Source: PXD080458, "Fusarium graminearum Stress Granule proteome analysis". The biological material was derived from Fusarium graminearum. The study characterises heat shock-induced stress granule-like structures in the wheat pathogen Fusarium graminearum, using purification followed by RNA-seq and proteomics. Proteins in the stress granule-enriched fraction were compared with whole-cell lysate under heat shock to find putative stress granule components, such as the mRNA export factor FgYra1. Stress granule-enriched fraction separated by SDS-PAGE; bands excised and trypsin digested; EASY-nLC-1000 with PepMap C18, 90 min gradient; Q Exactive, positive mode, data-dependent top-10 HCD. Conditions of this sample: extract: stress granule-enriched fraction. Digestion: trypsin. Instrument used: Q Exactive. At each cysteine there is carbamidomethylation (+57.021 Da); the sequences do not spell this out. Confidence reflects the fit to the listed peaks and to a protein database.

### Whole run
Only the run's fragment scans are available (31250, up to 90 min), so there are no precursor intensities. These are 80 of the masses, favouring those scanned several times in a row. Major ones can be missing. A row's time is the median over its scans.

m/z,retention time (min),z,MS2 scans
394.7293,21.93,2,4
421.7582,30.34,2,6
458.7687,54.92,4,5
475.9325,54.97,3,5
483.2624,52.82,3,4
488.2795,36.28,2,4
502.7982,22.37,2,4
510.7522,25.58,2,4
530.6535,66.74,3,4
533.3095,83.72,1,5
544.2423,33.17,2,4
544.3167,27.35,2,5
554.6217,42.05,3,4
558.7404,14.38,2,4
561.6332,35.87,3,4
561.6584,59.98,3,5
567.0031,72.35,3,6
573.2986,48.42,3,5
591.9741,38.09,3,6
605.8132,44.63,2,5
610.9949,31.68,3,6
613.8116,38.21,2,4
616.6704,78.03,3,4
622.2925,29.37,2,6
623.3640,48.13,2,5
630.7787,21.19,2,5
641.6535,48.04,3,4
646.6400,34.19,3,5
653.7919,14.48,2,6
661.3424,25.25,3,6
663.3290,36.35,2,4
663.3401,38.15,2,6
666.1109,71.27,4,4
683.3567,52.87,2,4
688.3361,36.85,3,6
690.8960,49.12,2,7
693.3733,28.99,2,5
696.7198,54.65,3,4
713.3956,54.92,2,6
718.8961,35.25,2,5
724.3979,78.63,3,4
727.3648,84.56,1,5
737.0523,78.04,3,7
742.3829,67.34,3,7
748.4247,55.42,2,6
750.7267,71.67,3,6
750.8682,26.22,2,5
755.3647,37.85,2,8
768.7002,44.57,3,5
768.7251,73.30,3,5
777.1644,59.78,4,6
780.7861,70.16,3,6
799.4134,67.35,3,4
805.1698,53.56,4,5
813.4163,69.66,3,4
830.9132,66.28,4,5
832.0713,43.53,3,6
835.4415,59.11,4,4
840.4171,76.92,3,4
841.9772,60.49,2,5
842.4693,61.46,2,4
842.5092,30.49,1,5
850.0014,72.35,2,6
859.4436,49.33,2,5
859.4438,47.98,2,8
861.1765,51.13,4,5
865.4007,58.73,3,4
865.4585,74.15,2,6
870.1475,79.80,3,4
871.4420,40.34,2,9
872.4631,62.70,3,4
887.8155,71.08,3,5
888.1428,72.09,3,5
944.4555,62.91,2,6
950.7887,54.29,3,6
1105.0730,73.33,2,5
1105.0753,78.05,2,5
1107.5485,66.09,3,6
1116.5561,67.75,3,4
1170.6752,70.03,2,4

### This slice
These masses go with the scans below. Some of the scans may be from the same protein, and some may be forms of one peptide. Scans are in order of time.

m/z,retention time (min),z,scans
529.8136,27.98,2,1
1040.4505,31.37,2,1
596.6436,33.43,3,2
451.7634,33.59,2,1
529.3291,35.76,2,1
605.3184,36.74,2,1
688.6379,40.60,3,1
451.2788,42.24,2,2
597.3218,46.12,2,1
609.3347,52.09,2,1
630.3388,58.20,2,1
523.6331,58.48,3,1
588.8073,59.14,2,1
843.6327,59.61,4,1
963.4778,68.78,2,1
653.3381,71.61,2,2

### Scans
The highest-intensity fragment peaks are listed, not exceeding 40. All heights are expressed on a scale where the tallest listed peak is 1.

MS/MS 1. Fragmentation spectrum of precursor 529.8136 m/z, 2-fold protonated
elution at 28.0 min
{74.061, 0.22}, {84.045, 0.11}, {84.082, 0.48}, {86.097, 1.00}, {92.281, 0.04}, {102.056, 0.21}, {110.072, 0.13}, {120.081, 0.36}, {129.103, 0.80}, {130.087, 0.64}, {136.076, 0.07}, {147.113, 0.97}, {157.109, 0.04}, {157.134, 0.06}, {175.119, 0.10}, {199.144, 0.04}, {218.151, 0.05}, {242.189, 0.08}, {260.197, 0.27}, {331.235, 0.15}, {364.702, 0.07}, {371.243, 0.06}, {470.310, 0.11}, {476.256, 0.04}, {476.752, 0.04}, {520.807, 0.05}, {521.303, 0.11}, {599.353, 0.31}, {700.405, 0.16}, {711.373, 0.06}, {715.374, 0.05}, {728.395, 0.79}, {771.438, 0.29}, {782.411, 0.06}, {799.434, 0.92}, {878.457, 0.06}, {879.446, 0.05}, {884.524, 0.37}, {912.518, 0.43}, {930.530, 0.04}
Interpretation: RITVEEALK
Probability correct: 0.99
Fragment ions: 74.061 (immonium T), 84.045 (immonium E-H2O), 84.082 (immonium K-NH3), 86.097 (immonium L/I), 102.056 (immonium E), 129.103 (y1-H2O), 130.087 (y1-NH3), 147.113 (y1), 242.189 (y2-H2O), 260.197 (y2), 331.235 (y3), 364.702 (b6++), 371.243 (b3), 470.310 (b4), 520.807 (parent-H2O++), 521.303 (parent-NH3++), 599.353 (b5), 700.405 (a6), 711.373 (b6-NH3), 728.395 (b6), 771.438 (a7), 782.411 (b7-NH3), 799.434 (b7), 884.524 (a8), 912.518 (b8)

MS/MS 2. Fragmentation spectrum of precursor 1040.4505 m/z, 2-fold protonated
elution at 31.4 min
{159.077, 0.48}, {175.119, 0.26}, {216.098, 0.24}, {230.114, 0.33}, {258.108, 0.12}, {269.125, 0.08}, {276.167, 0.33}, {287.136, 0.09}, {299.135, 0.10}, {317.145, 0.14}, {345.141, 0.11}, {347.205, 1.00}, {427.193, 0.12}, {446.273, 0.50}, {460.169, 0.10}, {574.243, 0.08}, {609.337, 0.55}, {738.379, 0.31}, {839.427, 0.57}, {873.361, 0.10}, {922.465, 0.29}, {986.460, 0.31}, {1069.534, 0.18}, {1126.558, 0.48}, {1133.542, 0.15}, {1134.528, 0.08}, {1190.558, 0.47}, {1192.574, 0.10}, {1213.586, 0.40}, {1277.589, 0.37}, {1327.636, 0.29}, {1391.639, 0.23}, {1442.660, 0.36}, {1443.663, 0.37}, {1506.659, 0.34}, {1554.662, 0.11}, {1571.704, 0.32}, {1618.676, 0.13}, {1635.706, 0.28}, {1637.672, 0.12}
Interpretation: SAASQEDNSGFM[Oxidation]TEYVATR
Probability correct: 0.99
Fragment ions: 159.077 (b2), 175.119 (y1), 216.098 (int(SQ)), 230.114 (b3), 258.108 (int(QE)), 269.125 (int(ASQ-H2O)), 276.167 (y2), 287.136 (int(ASQ)), 299.135 (b4-H2O), 317.145 (b4), 345.141 (int(SQE)), 347.205 (y3), 427.193 (b5-H2O), 446.273 (y4), 460.169 (int(SQED)), 574.243 (b6), 609.337 (y5), 738.379 (y6), 839.427 (y7), 922.465 (y8-CH4SO), 986.460 (y8), 1069.534 (y9-CH4SO), 1126.558 (y10-CH4SO), 1133.542 (y9), 1190.558 (y10), 1213.586 (y11-CH4SO), 1277.589 (y11), 1327.636 (y12-CH4SO), 1391.639 (y12), 1442.660 (y13-CH4SO), 1443.663 (y13-CH4SO iso1), 1506.659 (y13), 1571.704 (y14-CH4SO), 1618.676 (y14-NH3), 1635.706 (y14)

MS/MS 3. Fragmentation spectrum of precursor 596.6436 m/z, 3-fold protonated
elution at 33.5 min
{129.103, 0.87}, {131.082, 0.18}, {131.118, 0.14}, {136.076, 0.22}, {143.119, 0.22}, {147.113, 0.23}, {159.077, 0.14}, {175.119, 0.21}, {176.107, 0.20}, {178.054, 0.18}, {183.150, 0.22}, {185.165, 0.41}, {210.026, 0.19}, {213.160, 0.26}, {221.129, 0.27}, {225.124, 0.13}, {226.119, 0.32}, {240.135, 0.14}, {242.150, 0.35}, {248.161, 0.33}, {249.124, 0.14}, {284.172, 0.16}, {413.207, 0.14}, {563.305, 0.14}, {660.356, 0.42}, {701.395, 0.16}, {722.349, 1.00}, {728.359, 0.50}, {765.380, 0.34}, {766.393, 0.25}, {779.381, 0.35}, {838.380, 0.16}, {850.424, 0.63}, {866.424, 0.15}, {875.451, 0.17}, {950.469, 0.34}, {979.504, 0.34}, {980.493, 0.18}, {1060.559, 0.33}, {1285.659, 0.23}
Interpretation: ASSEKPQPIASFNFHK
Probability correct: 0.95
Fragment ions: 129.103 (y1-H2O), 131.082 (a2), 147.113 (y1), 159.077 (b2), 284.172 (y2), 413.207 (b8++), 728.359 (b7), 779.381 (y6), 850.424 (y7), 1060.559 (y9), 1285.659 (y11)
Probably co-isolated: FTLKPNPDTNPSLDTK (3+), giving 248.161 (y2), 249.124 (b2), 563.305 (y5), 660.356 (y6), 701.395 (b6), 875.451 (y8)

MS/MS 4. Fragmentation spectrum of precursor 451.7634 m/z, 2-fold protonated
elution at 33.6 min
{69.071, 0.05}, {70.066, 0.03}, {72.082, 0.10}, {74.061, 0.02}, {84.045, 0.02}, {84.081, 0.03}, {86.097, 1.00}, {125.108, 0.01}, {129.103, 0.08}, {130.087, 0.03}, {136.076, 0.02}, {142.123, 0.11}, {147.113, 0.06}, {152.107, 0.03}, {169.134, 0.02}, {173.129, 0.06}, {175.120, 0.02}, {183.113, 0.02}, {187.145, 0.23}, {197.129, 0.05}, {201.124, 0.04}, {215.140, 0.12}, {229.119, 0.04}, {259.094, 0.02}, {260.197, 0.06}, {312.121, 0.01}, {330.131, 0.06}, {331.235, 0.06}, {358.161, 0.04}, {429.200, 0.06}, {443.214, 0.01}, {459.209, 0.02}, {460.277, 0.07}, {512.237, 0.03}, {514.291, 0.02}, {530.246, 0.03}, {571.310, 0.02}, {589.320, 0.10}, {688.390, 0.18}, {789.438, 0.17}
Against scan 1, the neutral mass is about 156.10 Da lighter. The peaks in common include scan 1's y1, y2 and y3. Moved by the same mass: that scan's b3 to 215.140 (b2 here).
Interpretation: ITVEEALK
Probability correct: 0.99
Fragment ions: 72.082 (immonium V), 74.061 (immonium T), 84.045 (immonium E-H2O), 84.081 (immonium K-NH3), 86.097 (immonium L/I), 129.103 (y1-H2O), 130.087 (y1-NH3), 147.113 (y1), 173.129 (int(TV-CO)), 183.113 (int(TV-H2O)), 187.145 (a2), 197.129 (b2-H2O), 201.124 (int(TV)), 215.140 (b2), 229.119 (int(VE)), 259.094 (int(EE)), 260.197 (y2), 312.121 (int(EEA-H2O)), 330.131 (int(EEA)), 331.235 (y3), 358.161 (int(VEE)), 429.200 (int(VEEA)), 443.214 (int(EEAL)), 459.209 (int(TVEE)), 460.277 (y4), 571.310 (y5-H2O), 589.320 (y5), 688.390 (y6), 789.438 (y7)

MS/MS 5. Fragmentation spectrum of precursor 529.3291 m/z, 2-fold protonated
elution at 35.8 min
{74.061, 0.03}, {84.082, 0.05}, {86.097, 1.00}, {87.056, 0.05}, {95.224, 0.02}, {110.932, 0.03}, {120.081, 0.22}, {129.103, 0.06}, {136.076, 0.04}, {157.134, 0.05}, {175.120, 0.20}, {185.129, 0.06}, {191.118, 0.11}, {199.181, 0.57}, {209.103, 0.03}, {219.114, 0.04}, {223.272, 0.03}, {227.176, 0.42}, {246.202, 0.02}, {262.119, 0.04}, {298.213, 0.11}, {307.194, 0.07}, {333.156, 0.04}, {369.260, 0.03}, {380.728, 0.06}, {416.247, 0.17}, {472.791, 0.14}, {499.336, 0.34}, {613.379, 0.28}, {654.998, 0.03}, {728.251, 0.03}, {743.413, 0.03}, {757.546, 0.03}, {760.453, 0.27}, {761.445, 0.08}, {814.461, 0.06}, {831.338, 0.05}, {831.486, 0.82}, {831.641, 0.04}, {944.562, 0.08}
Interpretation: LLAFNPVKR
Probability correct: 0.99
Fragment ions: 84.082 (immonium K-NH3), 86.097 (immonium L/I), 87.056 (immonium N), 120.081 (immonium F), 157.134 (int(LA-CO)), 175.120 (y1), 185.129 (int(LA)), 191.118 (int(AF-CO)), 199.181 (a2), 219.114 (int(AF)), 227.176 (b2), 262.119 (int(FN)), 298.213 (b3), 307.194 (y5++), 333.156 (int(AFN)), 380.728 (y6++), 416.247 (y7++), 472.791 (y8++), 499.336 (y4), 613.379 (y5), 760.453 (y6), 814.461 (y7-NH3), 831.486 (y7), 944.562 (y8)

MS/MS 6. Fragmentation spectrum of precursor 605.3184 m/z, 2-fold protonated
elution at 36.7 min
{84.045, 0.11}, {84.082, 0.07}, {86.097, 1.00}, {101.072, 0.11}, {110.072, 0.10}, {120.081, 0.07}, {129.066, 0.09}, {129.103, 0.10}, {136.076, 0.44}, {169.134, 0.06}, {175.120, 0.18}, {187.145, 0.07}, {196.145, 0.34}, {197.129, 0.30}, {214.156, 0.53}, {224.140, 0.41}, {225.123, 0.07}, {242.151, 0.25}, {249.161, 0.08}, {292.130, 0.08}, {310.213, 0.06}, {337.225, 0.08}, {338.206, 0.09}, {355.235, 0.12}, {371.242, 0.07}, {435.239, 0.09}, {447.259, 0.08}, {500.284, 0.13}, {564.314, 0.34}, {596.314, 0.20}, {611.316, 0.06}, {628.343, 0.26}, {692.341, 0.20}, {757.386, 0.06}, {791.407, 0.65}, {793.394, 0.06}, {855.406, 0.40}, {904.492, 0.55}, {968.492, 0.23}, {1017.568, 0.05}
Interpretation: QLIYQEIM[Oxidation]R
Probability correct: 0.99
Fragment ions: 84.045 (immonium E-H2O), 86.097 (immonium L/I), 101.072 (a1), 136.076 (immonium Y), 175.120 (y1), 214.156 (a2), 224.140 (b2-H2O), 225.123 (b2-NH3), 242.151 (b2), 292.130 (int(YQ)), 337.225 (b3-H2O), 338.206 (b3-NH3), 355.235 (b3), 371.242 (y3-CH4SO), 435.239 (y3), 500.284 (b4-H2O), 596.314 (parent-H2O++), 628.343 (b5-H2O), 692.341 (y5), 757.386 (b6-H2O), 791.407 (y6-CH4SO), 855.406 (y6), 904.492 (y7-CH4SO), 968.492 (y7)

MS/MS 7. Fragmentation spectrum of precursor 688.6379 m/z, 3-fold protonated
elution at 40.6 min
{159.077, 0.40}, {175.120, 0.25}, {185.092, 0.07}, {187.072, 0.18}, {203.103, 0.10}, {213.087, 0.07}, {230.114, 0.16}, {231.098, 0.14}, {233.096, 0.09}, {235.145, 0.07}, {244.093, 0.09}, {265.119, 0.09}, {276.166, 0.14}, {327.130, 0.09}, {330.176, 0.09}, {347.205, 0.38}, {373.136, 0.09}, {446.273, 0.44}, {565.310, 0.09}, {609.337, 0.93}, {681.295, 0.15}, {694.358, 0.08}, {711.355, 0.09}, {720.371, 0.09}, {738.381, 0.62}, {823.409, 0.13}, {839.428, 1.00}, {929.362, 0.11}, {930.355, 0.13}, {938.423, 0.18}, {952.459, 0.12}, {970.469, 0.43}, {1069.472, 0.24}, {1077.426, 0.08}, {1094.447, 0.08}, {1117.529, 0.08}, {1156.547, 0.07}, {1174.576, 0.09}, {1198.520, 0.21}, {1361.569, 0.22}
Against scan 2, this peptide measures about 15.99 Da lighter. Recurring here: that scan's b3, y1, y2, y3, y4, y5, y6 and y7. Shifted by that mass: that scan's y8 to 970.469, y9 to 1117.529.
Interpretation: SAASQEDNSGFMTEYVATR
Probability correct: 0.99
Fragment ions: 159.077 (b2), 175.120 (y1), 203.103 (int(TE-CO)), 213.087 (int(TE-H2O)), 230.114 (b3), 231.098 (int(TE)), 233.096 (int(MT)), 276.166 (y2), 330.176 (y3-NH3), 347.205 (y3), 373.136 (int(QED)), 446.273 (y4), 609.337 (y5), 720.371 (y6-H2O), 738.381 (y6), 839.428 (y7), 929.362 (b10-H2O), 930.355 (b10-NH3), 952.459 (y8-H2O), 970.469 (y8), 1077.426 (b11-NH3), 1094.447 (b11), 1117.529 (y9), 1156.547 (y10-H2O)

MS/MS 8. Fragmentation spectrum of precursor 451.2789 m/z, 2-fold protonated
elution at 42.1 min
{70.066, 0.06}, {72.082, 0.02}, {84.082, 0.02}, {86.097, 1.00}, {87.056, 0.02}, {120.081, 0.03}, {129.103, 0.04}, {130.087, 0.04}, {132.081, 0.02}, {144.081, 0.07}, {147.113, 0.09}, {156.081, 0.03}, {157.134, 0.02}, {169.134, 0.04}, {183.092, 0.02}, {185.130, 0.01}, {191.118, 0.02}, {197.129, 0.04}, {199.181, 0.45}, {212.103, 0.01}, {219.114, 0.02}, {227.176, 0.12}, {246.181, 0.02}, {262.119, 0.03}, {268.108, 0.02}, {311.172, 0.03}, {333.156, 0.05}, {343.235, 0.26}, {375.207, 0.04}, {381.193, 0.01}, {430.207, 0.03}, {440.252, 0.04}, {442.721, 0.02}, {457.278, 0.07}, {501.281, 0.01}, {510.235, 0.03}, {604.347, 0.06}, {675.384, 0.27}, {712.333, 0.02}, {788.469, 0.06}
Against scan 5, this peptide measures about 156.10 Da lighter. Shared peaks include scan 5's b2. Shifted by that mass: scan 5's y4 to 343.235 (y3 here), y5 to 457.278 (y4 here), y6 to 604.347 (y5 here), y7 to 675.384 (y6 here), y8 to 788.469 (y7 here).
Interpretation: LLAFNPVK
Probability correct: 0.99
Fragment ions: 70.066 (immonium P), 72.082 (immonium V), 84.082 (immonium K-NH3), 86.097 (immonium L/I), 87.056 (immonium N), 120.081 (immonium F), 129.103 (y1-H2O), 130.087 (y1-NH3), 147.113 (y1), 157.134 (int(LA-CO)), 169.134 (int(PV-CO)), 185.130 (int(LA)), 191.118 (int(AF-CO)), 197.129 (int(PV)), 199.181 (a2), 212.103 (int(NP)), 219.114 (int(AF)), 227.176 (b2), 246.181 (y2), 262.119 (int(FN)), 311.172 (int(NPV)), 333.156 (int(AFN)), 343.235 (y3), 430.207 (int(AFNP)), 440.252 (y4-NH3), 457.278 (y4), 604.347 (y5), 675.384 (y6), 788.469 (y7)

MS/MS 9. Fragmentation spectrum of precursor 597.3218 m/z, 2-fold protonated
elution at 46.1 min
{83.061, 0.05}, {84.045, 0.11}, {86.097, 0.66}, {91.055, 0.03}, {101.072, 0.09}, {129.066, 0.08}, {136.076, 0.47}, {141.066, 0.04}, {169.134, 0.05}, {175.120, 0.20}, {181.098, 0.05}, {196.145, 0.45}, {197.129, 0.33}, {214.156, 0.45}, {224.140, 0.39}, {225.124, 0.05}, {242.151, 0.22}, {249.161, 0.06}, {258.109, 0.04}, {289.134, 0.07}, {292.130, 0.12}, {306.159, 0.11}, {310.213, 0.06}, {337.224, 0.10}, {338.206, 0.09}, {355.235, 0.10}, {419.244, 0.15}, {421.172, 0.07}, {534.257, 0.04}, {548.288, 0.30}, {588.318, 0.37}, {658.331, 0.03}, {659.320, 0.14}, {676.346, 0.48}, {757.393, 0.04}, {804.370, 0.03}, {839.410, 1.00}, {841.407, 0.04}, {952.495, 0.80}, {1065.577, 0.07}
Against scan 6, this peptide measures about 15.99 Da lighter. The peaks in common include that scan's b2, b3 and y1. Shifted by that mass: scan 6's y3 to 419.244, y5 to 676.346, y6 to 839.410, y7 to 952.495.
Interpretation: QLIYQEIMR
Probability correct: 0.99
Fragment ions: 84.045 (immonium E-H2O), 86.097 (immonium L/I), 101.072 (a1), 136.076 (immonium Y), 175.120 (y1), 214.156 (a2), 224.140 (b2-H2O), 225.124 (b2-NH3), 242.151 (b2), 258.109 (int(QE)), 289.134 (y2-NH3), 292.130 (int(YQ)), 306.159 (y2), 337.224 (b3-H2O), 338.206 (b3-NH3), 355.235 (b3), 419.244 (y3), 421.172 (int(YQE)), 534.257 (int(IYQE)), 548.288 (y4), 588.318 (parent-H2O++), 658.331 (y5-H2O), 659.320 (y5-NH3), 676.346 (y5), 757.393 (b6-H2O), 839.410 (y6), 952.495 (y7), 1065.577 (y8)

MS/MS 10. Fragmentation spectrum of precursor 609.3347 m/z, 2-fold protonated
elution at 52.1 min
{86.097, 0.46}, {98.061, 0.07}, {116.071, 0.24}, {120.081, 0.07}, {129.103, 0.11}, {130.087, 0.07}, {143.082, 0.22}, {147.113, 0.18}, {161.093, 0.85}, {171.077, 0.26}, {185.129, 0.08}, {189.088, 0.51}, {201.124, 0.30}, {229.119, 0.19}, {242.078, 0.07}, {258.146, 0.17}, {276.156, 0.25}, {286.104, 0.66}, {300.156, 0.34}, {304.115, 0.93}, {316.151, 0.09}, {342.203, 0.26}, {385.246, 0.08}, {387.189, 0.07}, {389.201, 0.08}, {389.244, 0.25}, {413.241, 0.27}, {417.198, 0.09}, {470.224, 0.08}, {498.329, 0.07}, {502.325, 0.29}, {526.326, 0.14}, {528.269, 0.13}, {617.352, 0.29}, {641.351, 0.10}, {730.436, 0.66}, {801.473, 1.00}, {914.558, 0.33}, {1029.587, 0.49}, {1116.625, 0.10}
Interpretation: TSDLALDLLEK
Probability correct: 0.99
Fragment ions: 86.097 (immonium L/I), 129.103 (y1-H2O), 130.087 (y1-NH3), 147.113 (y1), 161.093 (a2), 171.077 (b2-H2O), 185.129 (int(LA)), 189.088 (b2), 201.124 (int(DL-CO)), 229.119 (int(DL)), 258.146 (y2-H2O), 276.156 (y2), 286.104 (b3-H2O), 300.156 (int(DLA)), 304.115 (b3), 316.151 (int(SDL)), 342.203 (int(LDL)), 387.189 (int(SDLA)), 389.201 (a4), 389.244 (y3), 413.241 (int(DLAL)), 417.198 (b4), 470.224 (b5-H2O), 502.325 (y4), 617.352 (y5), 730.436 (y6), 801.473 (y7), 914.558 (y8), 1029.587 (y9), 1116.625 (y10)

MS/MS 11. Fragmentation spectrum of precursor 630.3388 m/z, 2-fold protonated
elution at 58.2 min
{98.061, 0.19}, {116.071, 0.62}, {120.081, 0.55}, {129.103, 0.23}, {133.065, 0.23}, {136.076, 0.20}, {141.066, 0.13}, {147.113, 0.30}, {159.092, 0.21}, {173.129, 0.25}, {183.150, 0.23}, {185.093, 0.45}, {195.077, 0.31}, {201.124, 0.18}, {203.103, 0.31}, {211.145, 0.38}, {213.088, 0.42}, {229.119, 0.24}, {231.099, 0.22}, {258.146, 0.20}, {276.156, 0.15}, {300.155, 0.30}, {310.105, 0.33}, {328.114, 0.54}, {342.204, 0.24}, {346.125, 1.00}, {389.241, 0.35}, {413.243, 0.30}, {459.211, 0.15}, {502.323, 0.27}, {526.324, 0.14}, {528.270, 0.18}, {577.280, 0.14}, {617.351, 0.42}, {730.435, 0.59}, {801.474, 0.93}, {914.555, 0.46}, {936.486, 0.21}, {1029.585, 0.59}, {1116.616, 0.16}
Relative to scan 10, the neutral mass is about 42.01 Da heavier. The peaks in common include scan 10's y3, y4, y5, y6, y7, y8, y9 and y10. Moved by the same mass: scan 10's b2 to 231.099, b3 to 346.125, b4 to 459.211.
Interpretation: [Acetyl]-TSDLALDLLEK
Probability correct: 0.85
Fragment ions: 116.071 (a1), 129.103 (y1-H2O), 147.113 (y1), 201.124 (int(DL-CO)), 203.103 (a2), 213.088 (b2-H2O), 229.119 (int(DL)), 231.099 (b2), 258.146 (y2-H2O), 276.156 (y2), 300.155 (int(DLA)), 328.114 (b3-H2O), 342.204 (int(LDL)), 346.125 (b3), 389.241 (y3), 413.243 (int(DLAL)), 459.211 (b4), 502.323 (y4), 617.351 (y5), 730.435 (y6), 801.474 (y7), 914.555 (y8), 1029.585 (y9), 1116.616 (y10)

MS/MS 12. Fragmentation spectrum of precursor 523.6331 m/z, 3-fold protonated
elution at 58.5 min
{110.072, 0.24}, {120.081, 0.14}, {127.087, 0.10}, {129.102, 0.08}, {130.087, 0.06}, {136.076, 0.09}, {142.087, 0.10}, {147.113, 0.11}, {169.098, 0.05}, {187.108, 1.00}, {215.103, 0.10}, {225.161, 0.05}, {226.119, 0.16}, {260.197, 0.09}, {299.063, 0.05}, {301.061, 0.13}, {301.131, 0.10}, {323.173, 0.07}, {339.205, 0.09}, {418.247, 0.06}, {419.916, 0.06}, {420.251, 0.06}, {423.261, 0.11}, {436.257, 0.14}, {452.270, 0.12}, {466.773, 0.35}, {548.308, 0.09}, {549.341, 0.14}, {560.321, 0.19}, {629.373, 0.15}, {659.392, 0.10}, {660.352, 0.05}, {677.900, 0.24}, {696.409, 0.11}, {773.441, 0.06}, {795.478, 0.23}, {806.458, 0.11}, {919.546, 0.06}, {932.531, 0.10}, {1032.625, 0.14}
Interpretation: DVPPQLLFVHYLK
Probability correct: 0.99
Fragment ions: 110.072 (immonium H), 120.081 (immonium F), 129.102 (y1-H2O), 130.087 (y1-NH3), 136.076 (immonium Y), 147.113 (y1), 187.108 (a2), 215.103 (b2), 226.119 (int(PQ)), 260.197 (y2), 301.131 (int(HY)), 323.173 (int(PPQ)), 339.205 (int(PQL)), 419.916 (y10+++), 420.251 (y10+++ iso1), 423.261 (y3), 436.257 (int(PPQL)), 452.270 (y11+++), 549.341 (int(PPQLL)), 560.321 (y4), 629.373 (y10++), 659.392 (y5), 677.900 (y11++), 696.409 (int(PPQLLF)), 806.458 (y6), 919.546 (y7), 1032.625 (y8)

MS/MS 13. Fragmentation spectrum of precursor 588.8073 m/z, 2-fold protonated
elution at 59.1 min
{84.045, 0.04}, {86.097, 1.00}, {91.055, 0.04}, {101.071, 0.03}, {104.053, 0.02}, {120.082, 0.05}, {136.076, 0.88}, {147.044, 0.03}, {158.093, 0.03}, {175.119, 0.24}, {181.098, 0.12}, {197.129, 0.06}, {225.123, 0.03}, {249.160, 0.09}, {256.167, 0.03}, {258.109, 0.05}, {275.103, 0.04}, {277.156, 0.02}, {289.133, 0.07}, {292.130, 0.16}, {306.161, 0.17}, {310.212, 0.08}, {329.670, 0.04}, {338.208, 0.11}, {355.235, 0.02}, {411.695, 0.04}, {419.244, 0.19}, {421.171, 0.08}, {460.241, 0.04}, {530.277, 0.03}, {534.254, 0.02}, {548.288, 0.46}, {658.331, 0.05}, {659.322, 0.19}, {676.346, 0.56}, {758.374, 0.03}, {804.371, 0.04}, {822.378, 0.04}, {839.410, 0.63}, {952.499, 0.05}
Relative to scan 9, this peptide measures about 17.03 Da lighter. The peaks in common include that scan's y1, y2, y3, y4, y5, y6 and y7. Shifted by that mass: that scan's b2 to 225.123, b3 to 338.208.
Interpretation: [Gln->pyro-Glu]-QLIYQEIMR
Probability correct: 0.99
Fragment ions: 84.045 (a1), 86.097 (immonium L/I), 101.071 (immonium Q), 104.053 (immonium M), 136.076 (immonium Y), 158.093 (y1-NH3), 175.119 (y1), 197.129 (a2), 225.123 (b2), 249.160 (int(IY-CO)), 258.109 (int(QE)), 277.156 (int(IY)), 289.133 (y2-NH3), 292.130 (int(YQ)), 306.161 (y2), 310.212 (a3), 329.670 (y5-H2O++), 338.208 (b3), 411.695 (y6-NH3++), 419.244 (y3), 421.171 (int(YQE)), 530.277 (y4-H2O), 534.254 (int(IYQE)), 548.288 (y4), 658.331 (y5-H2O), 659.322 (y5-NH3), 676.346 (y5), 758.374 (b6), 822.378 (y6-NH3), 839.410 (y6), 952.499 (y7)

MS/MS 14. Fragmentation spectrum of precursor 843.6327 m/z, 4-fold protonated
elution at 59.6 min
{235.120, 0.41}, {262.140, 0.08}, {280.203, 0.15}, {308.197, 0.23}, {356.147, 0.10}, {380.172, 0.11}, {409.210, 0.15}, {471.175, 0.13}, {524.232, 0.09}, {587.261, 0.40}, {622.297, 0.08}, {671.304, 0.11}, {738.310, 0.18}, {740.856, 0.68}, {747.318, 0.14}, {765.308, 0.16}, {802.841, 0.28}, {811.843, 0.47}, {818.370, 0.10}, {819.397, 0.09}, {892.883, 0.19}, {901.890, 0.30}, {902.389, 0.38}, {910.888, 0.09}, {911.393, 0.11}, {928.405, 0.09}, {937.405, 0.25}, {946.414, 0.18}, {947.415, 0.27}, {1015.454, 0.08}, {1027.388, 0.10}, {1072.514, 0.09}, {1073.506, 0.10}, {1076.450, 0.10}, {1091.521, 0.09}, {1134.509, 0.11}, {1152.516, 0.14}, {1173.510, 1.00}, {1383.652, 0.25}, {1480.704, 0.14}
Interpretation: HPYLEPYHDPEDEPTAPPIPEEFFDFDK
Probability correct: 0.99
Fragment ions: 235.120 (b2), 262.140 (y2), 308.197 (int(PPI)), 356.147 (int(PEE)), 380.172 (b3-H2O), 409.210 (y3), 471.175 (int(PEDE)), 524.232 (y4), 587.261 (y9++), 622.297 (b5-H2O), 671.304 (y5), 738.310 (b12-H2O++), 740.856 (y12++), 747.318 (b12++), 765.308 (int(PEEFFD)), 802.841 (b13-H2O++), 811.843 (b13++), 818.370 (y6), 901.890 (b15-H2O++), 902.389 (b15-H2O++ iso1), 910.888 (b15++), 911.393 (b15++ iso1), 937.405 (b16-H2O++), 946.414 (b16++), 947.415 (y7), 1076.450 (y8), 1134.509 (b9-H2O), 1152.516 (b9), 1173.510 (y9), 1383.652 (y11), 1480.704 (y12)

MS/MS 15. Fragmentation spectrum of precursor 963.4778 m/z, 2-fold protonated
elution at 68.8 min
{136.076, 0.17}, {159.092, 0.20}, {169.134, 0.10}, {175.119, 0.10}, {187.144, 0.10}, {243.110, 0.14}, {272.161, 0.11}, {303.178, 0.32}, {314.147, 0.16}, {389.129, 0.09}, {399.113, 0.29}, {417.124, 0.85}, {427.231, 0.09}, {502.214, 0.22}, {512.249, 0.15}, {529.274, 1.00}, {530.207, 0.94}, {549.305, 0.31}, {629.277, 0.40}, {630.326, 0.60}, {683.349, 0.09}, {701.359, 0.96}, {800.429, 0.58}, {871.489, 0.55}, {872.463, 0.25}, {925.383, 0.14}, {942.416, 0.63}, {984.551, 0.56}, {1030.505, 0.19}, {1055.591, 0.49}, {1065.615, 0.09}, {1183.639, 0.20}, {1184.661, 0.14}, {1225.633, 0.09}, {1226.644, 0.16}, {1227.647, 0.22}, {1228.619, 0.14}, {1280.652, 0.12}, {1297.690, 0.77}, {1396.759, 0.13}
Interpretation: no reliable match

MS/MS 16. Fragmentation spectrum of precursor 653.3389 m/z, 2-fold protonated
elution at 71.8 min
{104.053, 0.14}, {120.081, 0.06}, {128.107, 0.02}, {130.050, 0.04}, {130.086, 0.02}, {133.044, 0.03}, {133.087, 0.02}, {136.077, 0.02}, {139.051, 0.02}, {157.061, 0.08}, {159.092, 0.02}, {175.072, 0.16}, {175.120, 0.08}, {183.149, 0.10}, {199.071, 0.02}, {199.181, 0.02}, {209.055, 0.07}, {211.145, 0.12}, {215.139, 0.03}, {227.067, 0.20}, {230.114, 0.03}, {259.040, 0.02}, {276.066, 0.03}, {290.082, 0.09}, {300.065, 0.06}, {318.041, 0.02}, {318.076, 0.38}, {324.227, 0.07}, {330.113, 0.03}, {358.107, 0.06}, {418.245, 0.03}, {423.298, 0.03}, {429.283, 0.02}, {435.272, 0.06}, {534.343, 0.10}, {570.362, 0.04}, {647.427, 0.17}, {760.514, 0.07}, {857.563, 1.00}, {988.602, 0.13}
Interpretation: no reliable match

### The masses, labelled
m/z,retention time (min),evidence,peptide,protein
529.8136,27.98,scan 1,RITVEEALK,Mitogen-activated protein kinase (A0A2H3G2N0)
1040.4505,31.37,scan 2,SAASQEDNSGFM[Oxidation]TEYVATR,Mitogen-activated protein kinase (A0A2H3G2N0)
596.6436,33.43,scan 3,ASSEKPQPIASFNFHK,Glutamate-rich WD repeat-containing protein 1 (A0A2H3H144)
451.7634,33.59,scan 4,ITVEEALK,Mitogen-activated protein kinase (A0A2H3G2N0)
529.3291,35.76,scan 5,LLAFNPVKR,Mitogen-activated protein kinase (A0A2H3G2N0)
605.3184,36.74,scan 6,QLIYQEIM[Oxidation]R,Mitogen-activated protein kinase (A0A2H3G2N0)
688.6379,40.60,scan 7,SAASQEDNSGFMTEYVATR,Mitogen-activated protein kinase (A0A2H3G2N0)
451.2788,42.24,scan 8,LLAFNPVK,Mitogen-activated protein kinase (A0A2H3G2N0)
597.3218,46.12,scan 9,QLIYQEIMR,Mitogen-activated protein kinase (A0A2H3G2N0)
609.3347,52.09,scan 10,TSDLALDLLEK,Mitogen-activated protein kinase (A0A2H3G2N0)
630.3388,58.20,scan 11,[Acetyl]-TSDLALDLLEK,Mitogen-activated protein kinase (A0A2H3G2N0)
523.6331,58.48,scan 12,DVPPQLLFVHYLK,Glutamate-rich WD repeat-containing protein 1 (A0A2H3H144)
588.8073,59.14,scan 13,[Gln->pyro-Glu]-QLIYQEIMR,Mitogen-activated protein kinase (A0A2H3G2N0)
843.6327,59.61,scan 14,HPYLEPYHDPEDEPTAPPIPEEFFDFDK,Mitogen-activated protein kinase (A0A2H3G2N0)
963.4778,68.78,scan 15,no label,-
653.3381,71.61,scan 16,no label,-

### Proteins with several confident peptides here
- Scans 1, 2, 4, 5, 6, 7, 8, 9, 10, 11, 13 and 14: 8 peptides of Mitogen-activated protein kinase (FUG_LOCUS356385, A0A2H3G2N0, Gibberella zeae). These scans cover residues 171-189, 280-335 and 347-355 of its 355 residues.
- Scans 3 and 12: 2 peptides of Glutamate-rich WD repeat-containing protein 1 (FUG_LOCUS477431, A0A2H3H144, Gibberella zeae). These scans cover residues 386-401 and 448-460 of its 490 residues.